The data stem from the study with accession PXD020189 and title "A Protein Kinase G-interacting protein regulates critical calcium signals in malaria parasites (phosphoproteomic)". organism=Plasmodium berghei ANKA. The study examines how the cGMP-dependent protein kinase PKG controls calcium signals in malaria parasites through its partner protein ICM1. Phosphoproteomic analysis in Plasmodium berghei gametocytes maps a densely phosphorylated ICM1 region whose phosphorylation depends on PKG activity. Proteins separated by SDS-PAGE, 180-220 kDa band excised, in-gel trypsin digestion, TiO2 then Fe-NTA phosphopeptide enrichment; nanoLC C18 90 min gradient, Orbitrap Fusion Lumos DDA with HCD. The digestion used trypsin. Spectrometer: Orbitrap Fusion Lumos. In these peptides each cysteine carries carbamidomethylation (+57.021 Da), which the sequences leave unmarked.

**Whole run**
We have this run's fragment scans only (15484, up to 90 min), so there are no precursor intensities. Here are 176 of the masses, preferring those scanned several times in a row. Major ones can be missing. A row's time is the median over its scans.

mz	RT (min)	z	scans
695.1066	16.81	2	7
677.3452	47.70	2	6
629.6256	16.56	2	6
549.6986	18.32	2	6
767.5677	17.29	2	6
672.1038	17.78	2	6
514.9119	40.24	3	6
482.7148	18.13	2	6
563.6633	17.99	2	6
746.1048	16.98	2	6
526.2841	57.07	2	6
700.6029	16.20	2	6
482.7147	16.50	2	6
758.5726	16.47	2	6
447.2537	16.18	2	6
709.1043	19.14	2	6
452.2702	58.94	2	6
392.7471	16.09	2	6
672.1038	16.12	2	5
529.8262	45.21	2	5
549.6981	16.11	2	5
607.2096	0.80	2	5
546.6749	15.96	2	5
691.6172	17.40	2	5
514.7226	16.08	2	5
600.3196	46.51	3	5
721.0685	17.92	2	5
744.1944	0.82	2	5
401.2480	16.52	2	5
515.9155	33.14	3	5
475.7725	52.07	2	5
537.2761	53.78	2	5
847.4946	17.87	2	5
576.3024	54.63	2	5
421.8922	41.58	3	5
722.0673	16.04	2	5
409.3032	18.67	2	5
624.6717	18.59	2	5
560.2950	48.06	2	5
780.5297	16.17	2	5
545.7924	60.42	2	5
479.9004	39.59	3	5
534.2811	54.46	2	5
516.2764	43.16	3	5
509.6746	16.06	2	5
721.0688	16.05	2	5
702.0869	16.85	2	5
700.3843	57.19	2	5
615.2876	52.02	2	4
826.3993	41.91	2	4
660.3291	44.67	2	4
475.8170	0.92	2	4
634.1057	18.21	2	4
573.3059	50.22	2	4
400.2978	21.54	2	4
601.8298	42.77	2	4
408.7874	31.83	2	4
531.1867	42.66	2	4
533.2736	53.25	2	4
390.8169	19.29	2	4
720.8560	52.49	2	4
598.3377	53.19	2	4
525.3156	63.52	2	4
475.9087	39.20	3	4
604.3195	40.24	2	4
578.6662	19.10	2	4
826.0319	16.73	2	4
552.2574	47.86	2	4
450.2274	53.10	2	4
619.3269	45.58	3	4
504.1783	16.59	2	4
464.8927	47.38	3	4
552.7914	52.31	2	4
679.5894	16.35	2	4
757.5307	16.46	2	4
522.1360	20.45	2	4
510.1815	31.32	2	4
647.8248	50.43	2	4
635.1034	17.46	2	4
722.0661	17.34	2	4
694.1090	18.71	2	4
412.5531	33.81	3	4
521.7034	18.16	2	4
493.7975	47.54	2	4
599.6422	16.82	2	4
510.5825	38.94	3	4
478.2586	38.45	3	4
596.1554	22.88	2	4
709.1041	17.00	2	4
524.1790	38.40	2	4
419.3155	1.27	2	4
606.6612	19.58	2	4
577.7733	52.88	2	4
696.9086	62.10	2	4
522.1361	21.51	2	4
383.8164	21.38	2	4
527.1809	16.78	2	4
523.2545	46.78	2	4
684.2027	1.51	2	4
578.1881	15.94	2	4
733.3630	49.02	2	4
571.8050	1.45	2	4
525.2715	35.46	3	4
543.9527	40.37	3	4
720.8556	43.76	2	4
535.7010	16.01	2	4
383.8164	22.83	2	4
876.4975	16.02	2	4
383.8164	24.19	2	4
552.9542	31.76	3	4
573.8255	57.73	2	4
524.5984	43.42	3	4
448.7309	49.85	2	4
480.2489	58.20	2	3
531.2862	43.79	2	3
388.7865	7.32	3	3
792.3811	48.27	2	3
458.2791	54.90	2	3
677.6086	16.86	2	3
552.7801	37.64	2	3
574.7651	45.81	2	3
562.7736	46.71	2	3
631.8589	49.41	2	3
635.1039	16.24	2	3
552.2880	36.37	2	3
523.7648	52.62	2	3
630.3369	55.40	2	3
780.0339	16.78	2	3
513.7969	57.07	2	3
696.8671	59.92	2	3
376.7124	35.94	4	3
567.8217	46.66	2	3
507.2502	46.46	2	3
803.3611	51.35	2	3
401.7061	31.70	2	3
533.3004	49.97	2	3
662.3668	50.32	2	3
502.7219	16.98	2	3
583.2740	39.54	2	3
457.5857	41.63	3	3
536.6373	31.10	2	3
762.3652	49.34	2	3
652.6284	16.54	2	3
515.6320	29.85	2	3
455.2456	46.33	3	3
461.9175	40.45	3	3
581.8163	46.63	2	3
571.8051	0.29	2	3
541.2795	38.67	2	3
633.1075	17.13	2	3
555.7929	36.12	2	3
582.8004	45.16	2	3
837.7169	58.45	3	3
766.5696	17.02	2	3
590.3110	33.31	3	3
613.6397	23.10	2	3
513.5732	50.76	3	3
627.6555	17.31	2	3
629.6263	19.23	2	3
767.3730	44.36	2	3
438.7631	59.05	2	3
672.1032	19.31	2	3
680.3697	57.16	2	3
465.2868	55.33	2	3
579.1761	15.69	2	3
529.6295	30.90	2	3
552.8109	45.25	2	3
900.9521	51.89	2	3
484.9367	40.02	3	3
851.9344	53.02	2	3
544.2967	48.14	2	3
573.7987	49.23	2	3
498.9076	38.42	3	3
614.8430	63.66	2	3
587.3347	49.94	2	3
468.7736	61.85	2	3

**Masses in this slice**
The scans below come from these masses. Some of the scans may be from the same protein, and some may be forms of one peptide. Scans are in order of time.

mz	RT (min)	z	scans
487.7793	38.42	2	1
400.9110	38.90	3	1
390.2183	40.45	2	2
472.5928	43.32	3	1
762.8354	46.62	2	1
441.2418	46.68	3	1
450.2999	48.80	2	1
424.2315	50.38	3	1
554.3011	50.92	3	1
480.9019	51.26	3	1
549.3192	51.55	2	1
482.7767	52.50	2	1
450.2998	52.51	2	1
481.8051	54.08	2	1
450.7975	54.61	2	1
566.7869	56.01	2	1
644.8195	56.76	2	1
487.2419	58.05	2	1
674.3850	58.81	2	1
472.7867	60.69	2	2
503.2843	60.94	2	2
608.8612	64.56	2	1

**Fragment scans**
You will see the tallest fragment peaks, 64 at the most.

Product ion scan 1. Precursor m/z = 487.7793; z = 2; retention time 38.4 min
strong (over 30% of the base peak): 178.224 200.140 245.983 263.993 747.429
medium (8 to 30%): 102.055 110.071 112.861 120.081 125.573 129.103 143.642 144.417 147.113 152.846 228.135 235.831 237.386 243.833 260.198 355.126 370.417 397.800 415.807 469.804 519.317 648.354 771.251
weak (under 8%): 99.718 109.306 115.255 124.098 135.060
Candidate: NIVETGTIK - very high, 99%
Protein: Cleavage and polyadenylation specificity factor subunit 2 (PBANKA_0711800, A0A509AFY6)
Annotation: {"200.140": "a2", "747.429": "y7", "228.135": "b2", "129.103": "y1-H2O", "147.113": "y1", "519.317": "y5", "648.354": "y6", "260.198": "y2", "102.055": "immonium E"}

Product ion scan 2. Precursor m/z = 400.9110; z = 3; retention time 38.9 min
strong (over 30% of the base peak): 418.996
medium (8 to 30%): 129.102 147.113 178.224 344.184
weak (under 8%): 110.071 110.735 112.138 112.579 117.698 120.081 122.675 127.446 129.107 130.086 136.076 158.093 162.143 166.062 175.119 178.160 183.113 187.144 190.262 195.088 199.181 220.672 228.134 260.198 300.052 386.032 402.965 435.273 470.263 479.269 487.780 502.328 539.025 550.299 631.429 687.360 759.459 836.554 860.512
Candidate: IINTEKEILK - very high, 98%
Protein: DNA repair protein RAD50, putative (PBANKA_0104600, A0A509AG48)
Annotation: {"129.102": "y1-H2O", "147.113": "y1", "199.181": "a2", "130.086": "y1-NH3", "487.780": "y8²⁺", "260.198": "y2", "860.512": "y7", "759.459": "y6", "187.144": "y3²⁺", "502.328": "y4", "479.269": "y8-NH3²⁺"}

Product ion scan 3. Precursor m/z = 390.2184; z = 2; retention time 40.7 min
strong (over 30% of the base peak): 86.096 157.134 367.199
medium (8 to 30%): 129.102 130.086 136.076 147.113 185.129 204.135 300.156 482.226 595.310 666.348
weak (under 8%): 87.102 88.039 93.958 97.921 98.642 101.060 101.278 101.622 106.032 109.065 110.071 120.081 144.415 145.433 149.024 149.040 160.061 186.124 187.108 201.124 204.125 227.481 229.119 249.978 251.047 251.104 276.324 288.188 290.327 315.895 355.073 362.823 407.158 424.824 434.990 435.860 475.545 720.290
Candidate: LAIDYGK - very high, 99%
Protein: Tubulin alpha chain (PBANKA_0522700, A0A509AF83)
Annotation: {"86.096": "immonium L/I", "367.199": "y3", "157.134": "a2", "204.135": "y2", "129.102": "y1-H2O", "482.226": "y4", "185.129": "b2", "666.348": "y6", "595.310": "y5", "136.076": "immonium Y", "147.113": "y1", "300.156": "internal AID", "130.086": "y1-NH3", "229.119": "internal ID", "186.124": "y2-H2O", "187.108": "y2-NH3", "201.124": "internal ID-CO", "88.039": "immonium D"}

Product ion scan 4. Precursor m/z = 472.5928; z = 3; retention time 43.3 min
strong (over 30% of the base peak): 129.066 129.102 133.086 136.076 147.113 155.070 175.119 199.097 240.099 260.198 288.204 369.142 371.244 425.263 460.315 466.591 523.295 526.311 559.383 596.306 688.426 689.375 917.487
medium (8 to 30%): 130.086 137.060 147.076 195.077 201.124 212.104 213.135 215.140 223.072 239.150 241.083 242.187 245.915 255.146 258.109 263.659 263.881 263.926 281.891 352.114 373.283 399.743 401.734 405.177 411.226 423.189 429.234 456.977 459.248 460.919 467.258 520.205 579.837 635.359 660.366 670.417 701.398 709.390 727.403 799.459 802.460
Candidate: EQIKDLYTHIR - very high, 99%
Protein: Nucleoporin NUP313 (PBANKA_1310200, A0A509ARI8)
Annotation: {"240.099": "b2-H2O", "526.311": "y4", "136.076": "immonium Y", "425.263": "y3", "917.487": "y7", "596.306": "b5-H2O", "523.295": "y8²⁺", "466.591": "p-H2O³⁺", "689.375": "y5", "288.204": "y2", "175.119": "y1", "213.135": "y3²⁺", "709.390": "b6-H2O", "802.460": "y6", "258.109": "b2", "263.659": "y4²⁺", "241.083": "b2-NH3", "242.187": "internal IK", "401.734": "y6²⁺", "255.146": "y4-NH3²⁺", "459.248": "y7²⁺", "579.837": "y9²⁺", "635.359": "y10-NH3²⁺", "727.403": "b6"}

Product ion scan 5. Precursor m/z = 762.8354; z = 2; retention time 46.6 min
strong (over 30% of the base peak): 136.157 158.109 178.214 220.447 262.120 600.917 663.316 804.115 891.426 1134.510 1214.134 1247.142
Candidate: FNEQDDIENCIK - high, 90%
Protein: Nucleoporin NUP313 (PBANKA_1310200, A0A509ARI8)
Annotation: {"663.316": "y5", "891.426": "y7", "262.120": "b2", "1134.510": "y9"}

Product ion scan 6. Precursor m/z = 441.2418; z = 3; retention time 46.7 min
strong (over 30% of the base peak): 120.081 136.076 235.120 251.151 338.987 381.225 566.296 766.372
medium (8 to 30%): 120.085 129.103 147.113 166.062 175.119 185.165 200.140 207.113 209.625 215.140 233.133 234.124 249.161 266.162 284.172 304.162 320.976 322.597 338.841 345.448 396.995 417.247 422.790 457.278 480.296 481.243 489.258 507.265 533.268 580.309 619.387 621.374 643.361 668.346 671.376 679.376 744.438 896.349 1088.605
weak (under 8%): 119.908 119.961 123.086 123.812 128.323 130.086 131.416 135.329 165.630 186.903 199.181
Candidate: KTNLVDAYIER - very high, 99%
Protein: RNA helicase (PBANKA_1108300, A0A509ALN9)
Annotation: {"136.076": "immonium Y", "766.372": "y6", "175.119": "y1", "417.247": "y3", "457.278": "b4", "580.309": "y4", "304.162": "y2", "671.376": "b6"}

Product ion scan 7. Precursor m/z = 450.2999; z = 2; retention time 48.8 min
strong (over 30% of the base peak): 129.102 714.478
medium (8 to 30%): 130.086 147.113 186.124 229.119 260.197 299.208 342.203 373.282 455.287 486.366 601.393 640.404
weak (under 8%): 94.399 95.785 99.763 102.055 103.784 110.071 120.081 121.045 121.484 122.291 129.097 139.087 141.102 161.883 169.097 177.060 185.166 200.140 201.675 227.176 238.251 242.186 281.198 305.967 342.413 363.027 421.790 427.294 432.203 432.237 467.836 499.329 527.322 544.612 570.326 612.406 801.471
Candidate: GKIDLLLK - very high, 99%
Protein: DNA repair protein RAD50, putative (PBANKA_0104600, A0A509AG48)
Annotation: {"129.102": "y1-H2O", "714.478": "y6", "342.203": "internal IDL", "601.393": "y5", "186.124": "b2", "147.113": "y1", "260.197": "y2", "486.366": "y4", "130.086": "y1-NH3", "455.287": "internal IDLL", "229.119": "internal ID", "640.404": "b6", "299.208": "b3", "373.282": "y3", "527.322": "b5", "227.176": "internal LL", "281.198": "b3-H2O", "169.097": "b2-NH3", "421.790": "y7²⁺", "242.186": "y2-H2O", "612.406": "a6"}

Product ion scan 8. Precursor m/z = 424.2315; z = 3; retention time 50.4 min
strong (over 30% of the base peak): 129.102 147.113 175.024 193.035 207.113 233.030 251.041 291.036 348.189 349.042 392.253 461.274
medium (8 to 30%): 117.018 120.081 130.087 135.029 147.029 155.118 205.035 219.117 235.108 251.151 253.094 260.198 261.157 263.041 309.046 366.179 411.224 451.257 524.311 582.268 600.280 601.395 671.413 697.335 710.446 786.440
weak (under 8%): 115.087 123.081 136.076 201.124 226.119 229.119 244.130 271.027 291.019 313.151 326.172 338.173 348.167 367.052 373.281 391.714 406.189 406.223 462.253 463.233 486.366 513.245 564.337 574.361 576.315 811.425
Candidate: SFIHDPLISNK - very high, 99%
Protein: DNA repair protein RAD50, putative (PBANKA_0104600, A0A509AG48)
Annotation: {"207.113": "a2", "348.189": "b3", "147.113": "y1", "129.102": "y1-H2O", "461.274": "y4", "120.081": "immonium F", "130.087": "y1-NH3", "261.157": "y2", "366.179": "internal IHD", "671.413": "y6", "600.280": "b5", "786.440": "y7", "697.335": "b6", "582.268": "b5-H2O", "235.108": "b2", "462.253": "b8²⁺", "244.130": "y2-NH3", "574.361": "y5", "463.233": "internal IHDP", "326.172": "internal DPL", "513.245": "internal FIHD"}

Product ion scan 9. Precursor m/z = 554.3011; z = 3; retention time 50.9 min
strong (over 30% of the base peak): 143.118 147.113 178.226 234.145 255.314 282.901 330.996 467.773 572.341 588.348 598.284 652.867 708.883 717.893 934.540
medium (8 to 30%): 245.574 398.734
Candidate: GGIEEAGIFSKPIQSK - high, 90%
Protein: Cleavage and polyadenylation specificity factor subunit 2 (PBANKA_0711800, A0A509AFY6)
Annotation: {"934.540": "y8", "572.341": "y5", "652.867": "y12²⁺", "588.348": "y11²⁺", "467.773": "y8²⁺", "708.883": "y13-NH3²⁺", "234.145": "y2", "147.113": "y1"}

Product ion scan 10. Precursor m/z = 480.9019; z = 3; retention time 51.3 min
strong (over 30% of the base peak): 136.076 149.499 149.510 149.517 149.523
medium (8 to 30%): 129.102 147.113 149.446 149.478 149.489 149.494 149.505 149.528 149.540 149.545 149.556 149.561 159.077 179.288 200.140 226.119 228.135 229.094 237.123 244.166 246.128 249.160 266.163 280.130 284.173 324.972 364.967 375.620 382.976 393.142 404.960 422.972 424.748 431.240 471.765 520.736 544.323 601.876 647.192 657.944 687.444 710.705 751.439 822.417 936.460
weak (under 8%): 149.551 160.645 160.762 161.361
Candidate: NNIYNDYIFHK - very high, 99%
Protein: Nucleoporin NUP313 (PBANKA_1310200, A0A509ARI8)
Annotation: {"136.076": "immonium Y", "129.102": "y1-H2O", "147.113": "y1", "431.240": "y3", "936.460": "y7", "284.173": "y2", "822.417": "y6", "229.094": "b2", "544.323": "y4", "266.163": "y2-H2O"}

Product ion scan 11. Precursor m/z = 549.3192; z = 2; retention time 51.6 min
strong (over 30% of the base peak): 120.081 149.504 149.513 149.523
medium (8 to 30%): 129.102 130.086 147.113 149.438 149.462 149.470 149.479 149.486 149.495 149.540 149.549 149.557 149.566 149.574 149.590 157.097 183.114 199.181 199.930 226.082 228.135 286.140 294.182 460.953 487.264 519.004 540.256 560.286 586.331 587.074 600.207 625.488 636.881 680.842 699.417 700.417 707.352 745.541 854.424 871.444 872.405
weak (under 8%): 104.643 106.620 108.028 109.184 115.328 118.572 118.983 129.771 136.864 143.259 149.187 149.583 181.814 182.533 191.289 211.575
Candidate: GVEIIVGTPGR - high, 85% / something unlisted - very low, 15%
Protein: RNA helicase (PBANKA_1108300, A0A509ALN9)
Annotation: {"487.264": "y5", "129.102": "a2", "586.331": "y6", "286.140": "b3", "157.097": "b2", "699.417": "y7"}

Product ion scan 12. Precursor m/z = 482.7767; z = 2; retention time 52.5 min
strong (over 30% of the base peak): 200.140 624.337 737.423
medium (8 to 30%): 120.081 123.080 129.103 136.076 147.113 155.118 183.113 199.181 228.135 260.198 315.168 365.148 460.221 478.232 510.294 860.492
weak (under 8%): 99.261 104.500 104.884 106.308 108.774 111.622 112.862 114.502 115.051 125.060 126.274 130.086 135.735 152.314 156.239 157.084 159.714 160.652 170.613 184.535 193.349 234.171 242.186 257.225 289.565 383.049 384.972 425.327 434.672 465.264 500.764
Candidate: NLINSYIK - high, 90%
Protein: Nucleoporin NUP313 (PBANKA_1310200, A0A509ARI8)
Annotation: {"200.140": "a2", "737.423": "y6", "624.337": "y5", "228.135": "b2", "147.113": "y1", "478.232": "internal INSY", "260.198": "y2", "129.103": "y1-H2O", "136.076": "immonium Y", "365.148": "internal NSY", "315.168": "internal INS", "510.294": "y4", "130.086": "y1-NH3", "242.186": "y2-H2O"}

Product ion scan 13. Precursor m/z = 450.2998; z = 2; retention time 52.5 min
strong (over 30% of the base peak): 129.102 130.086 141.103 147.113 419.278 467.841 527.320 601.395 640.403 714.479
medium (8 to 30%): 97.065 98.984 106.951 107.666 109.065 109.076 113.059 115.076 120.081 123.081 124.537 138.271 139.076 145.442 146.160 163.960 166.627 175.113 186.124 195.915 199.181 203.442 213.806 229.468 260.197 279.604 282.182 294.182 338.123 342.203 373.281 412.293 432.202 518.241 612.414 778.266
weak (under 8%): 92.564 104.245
The same precursor as scan 7, but 4 min later. The peaks in common include scan 7's b2, b5, b6, y1, y2, y3, y5 and y6.
Candidate: GKIDLLLK - very high, 98%
Protein: DNA repair protein RAD50, putative (PBANKA_0104600, A0A509AG48)
Annotation: {"147.113": "y1", "130.086": "y1-NH3", "527.320": "b5", "129.102": "y1-H2O", "640.403": "b6", "601.395": "y5", "714.479": "y6", "373.281": "y3", "342.203": "internal IDL", "260.197": "y2", "282.182": "b3-NH3", "186.124": "b2"}

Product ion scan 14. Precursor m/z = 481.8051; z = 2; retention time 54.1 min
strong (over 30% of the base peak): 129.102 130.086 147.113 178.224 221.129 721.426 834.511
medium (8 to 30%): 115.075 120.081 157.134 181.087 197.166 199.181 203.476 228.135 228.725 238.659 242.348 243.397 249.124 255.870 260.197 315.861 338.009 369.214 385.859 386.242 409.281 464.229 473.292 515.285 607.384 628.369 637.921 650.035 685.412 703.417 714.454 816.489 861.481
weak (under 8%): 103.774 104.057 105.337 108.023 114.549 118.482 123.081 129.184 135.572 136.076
Candidate: KLNLSFLK - high, 95%
Protein: DNA repair protein RAD50, putative (PBANKA_0104600, A0A509AG48)
Annotation: {"129.102": "y1-H2O", "834.511": "y7", "721.426": "y6", "147.113": "y1", "130.086": "y1-NH3", "703.417": "b6", "473.292": "p-NH3²⁺", "120.081": "immonium F", "260.197": "y2", "607.384": "y5"}

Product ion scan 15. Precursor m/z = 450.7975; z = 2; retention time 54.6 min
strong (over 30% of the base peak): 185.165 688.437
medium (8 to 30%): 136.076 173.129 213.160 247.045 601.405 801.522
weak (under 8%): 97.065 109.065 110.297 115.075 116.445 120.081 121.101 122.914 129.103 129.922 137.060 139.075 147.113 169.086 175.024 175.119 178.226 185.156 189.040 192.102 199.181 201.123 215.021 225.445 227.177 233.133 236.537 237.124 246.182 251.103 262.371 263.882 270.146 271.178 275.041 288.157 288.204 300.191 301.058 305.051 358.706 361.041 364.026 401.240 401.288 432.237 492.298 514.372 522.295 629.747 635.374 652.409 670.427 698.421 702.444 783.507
Candidate: VLSSIIIR - very high, 99%
Protein: DNA repair protein RAD50, putative (PBANKA_0104600, A0A509AG48)
Annotation: {"688.437": "y6", "185.165": "a2", "213.160": "b2", "801.522": "y7", "601.405": "y5", "173.129": "internal LS-CO", "175.119": "y1", "401.288": "y3", "514.372": "y4", "288.157": "internal LSS", "270.146": "internal LSS-H2O", "401.240": "internal LSSI", "199.181": "internal II-CO", "201.123": "internal LS", "670.427": "y6-H2O", "300.191": "b3", "288.204": "y2", "783.507": "y7-H2O", "227.177": "internal II", "271.178": "y2-NH3"}

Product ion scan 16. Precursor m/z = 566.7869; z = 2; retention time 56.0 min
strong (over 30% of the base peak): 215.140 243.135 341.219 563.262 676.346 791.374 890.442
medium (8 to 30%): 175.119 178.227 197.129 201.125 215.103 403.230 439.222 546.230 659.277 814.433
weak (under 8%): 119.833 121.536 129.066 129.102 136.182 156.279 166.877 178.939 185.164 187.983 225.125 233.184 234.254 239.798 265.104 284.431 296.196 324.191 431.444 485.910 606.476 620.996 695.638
Candidate: EIVDICLDR - very high, 99%
Protein: Tubulin alpha chain (PBANKA_0522700, A0A509AF83)
Annotation: {"215.140": "a2", "791.374": "y6", "890.442": "y7", "563.262": "y4", "676.346": "y5", "243.135": "b2", "215.103": "internal VD", "175.119": "y1", "403.230": "y3", "546.230": "y4-NH3", "439.222": "b4-H2O", "324.191": "b3-H2O", "225.125": "b2-H2O"}

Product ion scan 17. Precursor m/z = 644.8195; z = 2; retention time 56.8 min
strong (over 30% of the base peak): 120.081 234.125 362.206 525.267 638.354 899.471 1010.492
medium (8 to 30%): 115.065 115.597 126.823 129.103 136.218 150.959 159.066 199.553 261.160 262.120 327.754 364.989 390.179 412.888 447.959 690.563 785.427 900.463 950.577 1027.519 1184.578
Candidate: NFQNFLYTNK - very high, 99%
Protein: Nucleoporin NUP313 (PBANKA_1310200, A0A509ARI8)
Annotation: {"234.125": "a2", "120.081": "immonium F", "362.206": "y3", "525.267": "y4", "1010.492": "b8-H2O", "899.471": "y7", "638.354": "y5", "261.160": "y2", "129.103": "y1-H2O", "262.120": "b2", "1027.519": "y8", "390.179": "b3", "785.427": "y6"}

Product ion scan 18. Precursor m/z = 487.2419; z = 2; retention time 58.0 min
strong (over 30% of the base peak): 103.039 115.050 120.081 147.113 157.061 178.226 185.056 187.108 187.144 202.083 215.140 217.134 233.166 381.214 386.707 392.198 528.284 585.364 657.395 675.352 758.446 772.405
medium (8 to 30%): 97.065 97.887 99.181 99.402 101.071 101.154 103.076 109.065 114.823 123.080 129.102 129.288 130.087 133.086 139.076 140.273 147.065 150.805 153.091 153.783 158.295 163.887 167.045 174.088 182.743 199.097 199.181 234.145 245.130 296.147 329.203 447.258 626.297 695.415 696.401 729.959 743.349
Candidate: SNPFFFSK - very high, 99%
Protein: DNA repair protein RAD50, putative (PBANKA_0104600, A0A509AG48)
Annotation: {"772.405": "y6", "120.081": "immonium F", "202.083": "b2", "528.284": "y4", "675.352": "y5", "386.707": "y6²⁺", "381.214": "y3", "185.056": "b2-NH3", "392.198": "internal PFF", "147.113": "y1", "129.102": "y1-H2O", "234.145": "y2", "626.297": "internal PFFFS", "130.087": "y1-NH3", "174.088": "a2"}

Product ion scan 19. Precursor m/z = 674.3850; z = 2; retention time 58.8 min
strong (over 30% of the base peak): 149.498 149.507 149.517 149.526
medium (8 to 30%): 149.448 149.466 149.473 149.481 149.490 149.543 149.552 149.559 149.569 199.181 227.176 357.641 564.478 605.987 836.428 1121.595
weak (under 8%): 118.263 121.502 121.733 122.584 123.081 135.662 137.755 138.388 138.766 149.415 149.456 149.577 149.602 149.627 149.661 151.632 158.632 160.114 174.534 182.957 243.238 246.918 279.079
Candidate: LLATLVNNNFTK - very low, 30% / something unlisted - moderate, 70%
Protein: Nucleoporin NUP313 (PBANKA_1310200, A0A509ARI8), if the peptide is right
Annotation: {"836.428": "y7", "199.181": "a2", "227.176": "b2", "1121.595": "y10"}

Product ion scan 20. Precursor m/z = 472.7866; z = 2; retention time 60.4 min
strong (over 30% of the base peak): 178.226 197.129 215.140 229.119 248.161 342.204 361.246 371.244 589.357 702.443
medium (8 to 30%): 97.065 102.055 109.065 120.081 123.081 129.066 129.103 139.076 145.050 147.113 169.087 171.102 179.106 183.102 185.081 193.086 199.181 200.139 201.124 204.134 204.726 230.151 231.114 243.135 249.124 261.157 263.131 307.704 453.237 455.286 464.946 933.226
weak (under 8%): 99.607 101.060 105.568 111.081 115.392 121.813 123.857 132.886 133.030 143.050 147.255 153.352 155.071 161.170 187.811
Candidate: EIIDLITK - very high, 98%
Protein: DNA repair protein RAD50, putative (PBANKA_0104600, A0A509AG48)
Annotation: {"589.357": "y5", "248.161": "y2", "702.443": "y6", "215.140": "a2", "229.119": "internal ID", "342.204": "internal IID", "361.246": "y3", "147.113": "y1", "453.237": "b4-H2O", "201.124": "internal ID-CO", "129.103": "y1-H2O", "243.135": "b2", "102.055": "a1", "230.151": "y2-H2O", "455.286": "internal IIDL"}

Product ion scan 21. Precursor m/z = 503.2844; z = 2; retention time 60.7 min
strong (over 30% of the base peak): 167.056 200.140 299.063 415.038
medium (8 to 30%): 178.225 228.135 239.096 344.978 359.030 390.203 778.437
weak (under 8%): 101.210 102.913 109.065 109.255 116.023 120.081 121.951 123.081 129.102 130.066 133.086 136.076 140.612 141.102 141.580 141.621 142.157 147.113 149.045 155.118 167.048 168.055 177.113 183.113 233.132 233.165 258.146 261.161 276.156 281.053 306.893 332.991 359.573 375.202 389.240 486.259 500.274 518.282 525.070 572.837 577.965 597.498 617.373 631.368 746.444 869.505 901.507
Candidate: NIFLEIEK - very high, 99%
Protein: DNA repair protein RAD50, putative (PBANKA_0104600, A0A509AG48)
Annotation: {"200.140": "a2", "778.437": "y6", "390.203": "internal FLE", "228.135": "b2", "631.368": "y5", "389.240": "y3", "120.081": "immonium F", "276.156": "y2", "147.113": "y1", "518.282": "y4", "258.146": "y2-H2O", "500.274": "y4-H2O", "375.202": "b3", "129.102": "y1-H2O"}

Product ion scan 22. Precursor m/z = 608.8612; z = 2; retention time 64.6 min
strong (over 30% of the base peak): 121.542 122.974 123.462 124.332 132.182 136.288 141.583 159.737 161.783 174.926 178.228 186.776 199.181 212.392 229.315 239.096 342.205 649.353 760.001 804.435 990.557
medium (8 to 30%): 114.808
Candidate: IIDILTISNSK - high, 90%
Protein: RNA helicase (PBANKA_1108300, A0A509ALN9)
Annotation: {"199.181": "a2", "342.205": "b3", "990.557": "y9", "649.353": "y6"}

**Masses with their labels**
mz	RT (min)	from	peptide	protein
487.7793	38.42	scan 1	NIVETGTIK	Cleavage and polyadenylation specificity factor subunit 2 (A0A509AFY6)
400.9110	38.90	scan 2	IINTEKEILK	DNA repair protein RAD50, putative (A0A509AG48)
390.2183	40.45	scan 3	LAIDYGK	Tubulin alpha chain (A0A509AF83)
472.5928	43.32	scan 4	EQIKDLYTHIR	Nucleoporin NUP313 (A0A509ARI8)
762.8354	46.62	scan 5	FNEQDDIENCIK	Nucleoporin NUP313 (A0A509ARI8)
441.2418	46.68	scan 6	KTNLVDAYIER	RNA helicase (A0A509ALN9)
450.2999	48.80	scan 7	GKIDLLLK	DNA repair protein RAD50, putative (A0A509AG48)
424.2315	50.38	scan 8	SFIHDPLISNK	DNA repair protein RAD50, putative (A0A509AG48)
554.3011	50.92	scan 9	GGIEEAGIFSKPIQSK	Cleavage and polyadenylation specificity factor subunit 2 (A0A509AFY6)
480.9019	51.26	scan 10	NNIYNDYIFHK	Nucleoporin NUP313 (A0A509ARI8)
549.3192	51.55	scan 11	GVEIIVGTPGR	RNA helicase (A0A509ALN9)
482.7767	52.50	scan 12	NLINSYIK	Nucleoporin NUP313 (A0A509ARI8)
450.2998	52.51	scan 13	GKIDLLLK	DNA repair protein RAD50, putative (A0A509AG48)
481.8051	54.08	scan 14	KLNLSFLK	DNA repair protein RAD50, putative (A0A509AG48)
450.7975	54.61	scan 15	VLSSIIIR	DNA repair protein RAD50, putative (A0A509AG48)
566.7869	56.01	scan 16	EIVDICLDR	Tubulin alpha chain (A0A509AF83)
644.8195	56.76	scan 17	NFQNFLYTNK	Nucleoporin NUP313 (A0A509ARI8)
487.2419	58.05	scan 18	SNPFFFSK	DNA repair protein RAD50, putative (A0A509AG48)
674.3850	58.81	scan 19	LLATLVNNNFTK (only a guess)	Nucleoporin NUP313 (A0A509ARI8), if the peptide is right
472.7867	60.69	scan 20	EIIDLITK	DNA repair protein RAD50, putative (A0A509AG48)
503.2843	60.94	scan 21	NIFLEIEK	DNA repair protein RAD50, putative (A0A509AG48)
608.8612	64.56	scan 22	IIDILTISNSK	RNA helicase (A0A509ALN9)

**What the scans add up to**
- Scans 1 and 9: 2 peptides of Cleavage and polyadenylation specificity factor subunit 2 (PBANKA_0711800, A0A509AFY6). These scans cover residues 46-54 and 992-1007 of its 1174 residues.
- Scans 2, 7, 8, 13, 14, 15, 18, 20 and 21: 8 peptides of DNA repair protein RAD50, putative (PBANKA_0104600, A0A509AG48). These scans cover residues 64-74, 79-86, 227-234, 465-472, 1146-1153, 1208-1215, 1605-1614 and 1768-1775 of its 1865 residues.
- Scans 3 and 16: 2 peptides of Tubulin alpha chain (PBANKA_0522700, A0A509AF83). These scans cover residues 113-121 and 157-163 of its 450 residues.
- Scans 4, 5, 10, 12 and 17: 5 peptides of Nucleoporin NUP313 (PBANKA_1310200, A0A509ARI8). These scans cover residues 1900-1909, 2342-2353, 2368-2386 and 2695-2705 of its 2715 residues. Scan 19 may belong here too.
- Scans 6, 11 and 22: 3 peptides of RNA helicase (PBANKA_1108300, A0A509ALN9). These scans cover residues 314-324 and 692-713 of its 1331 residues.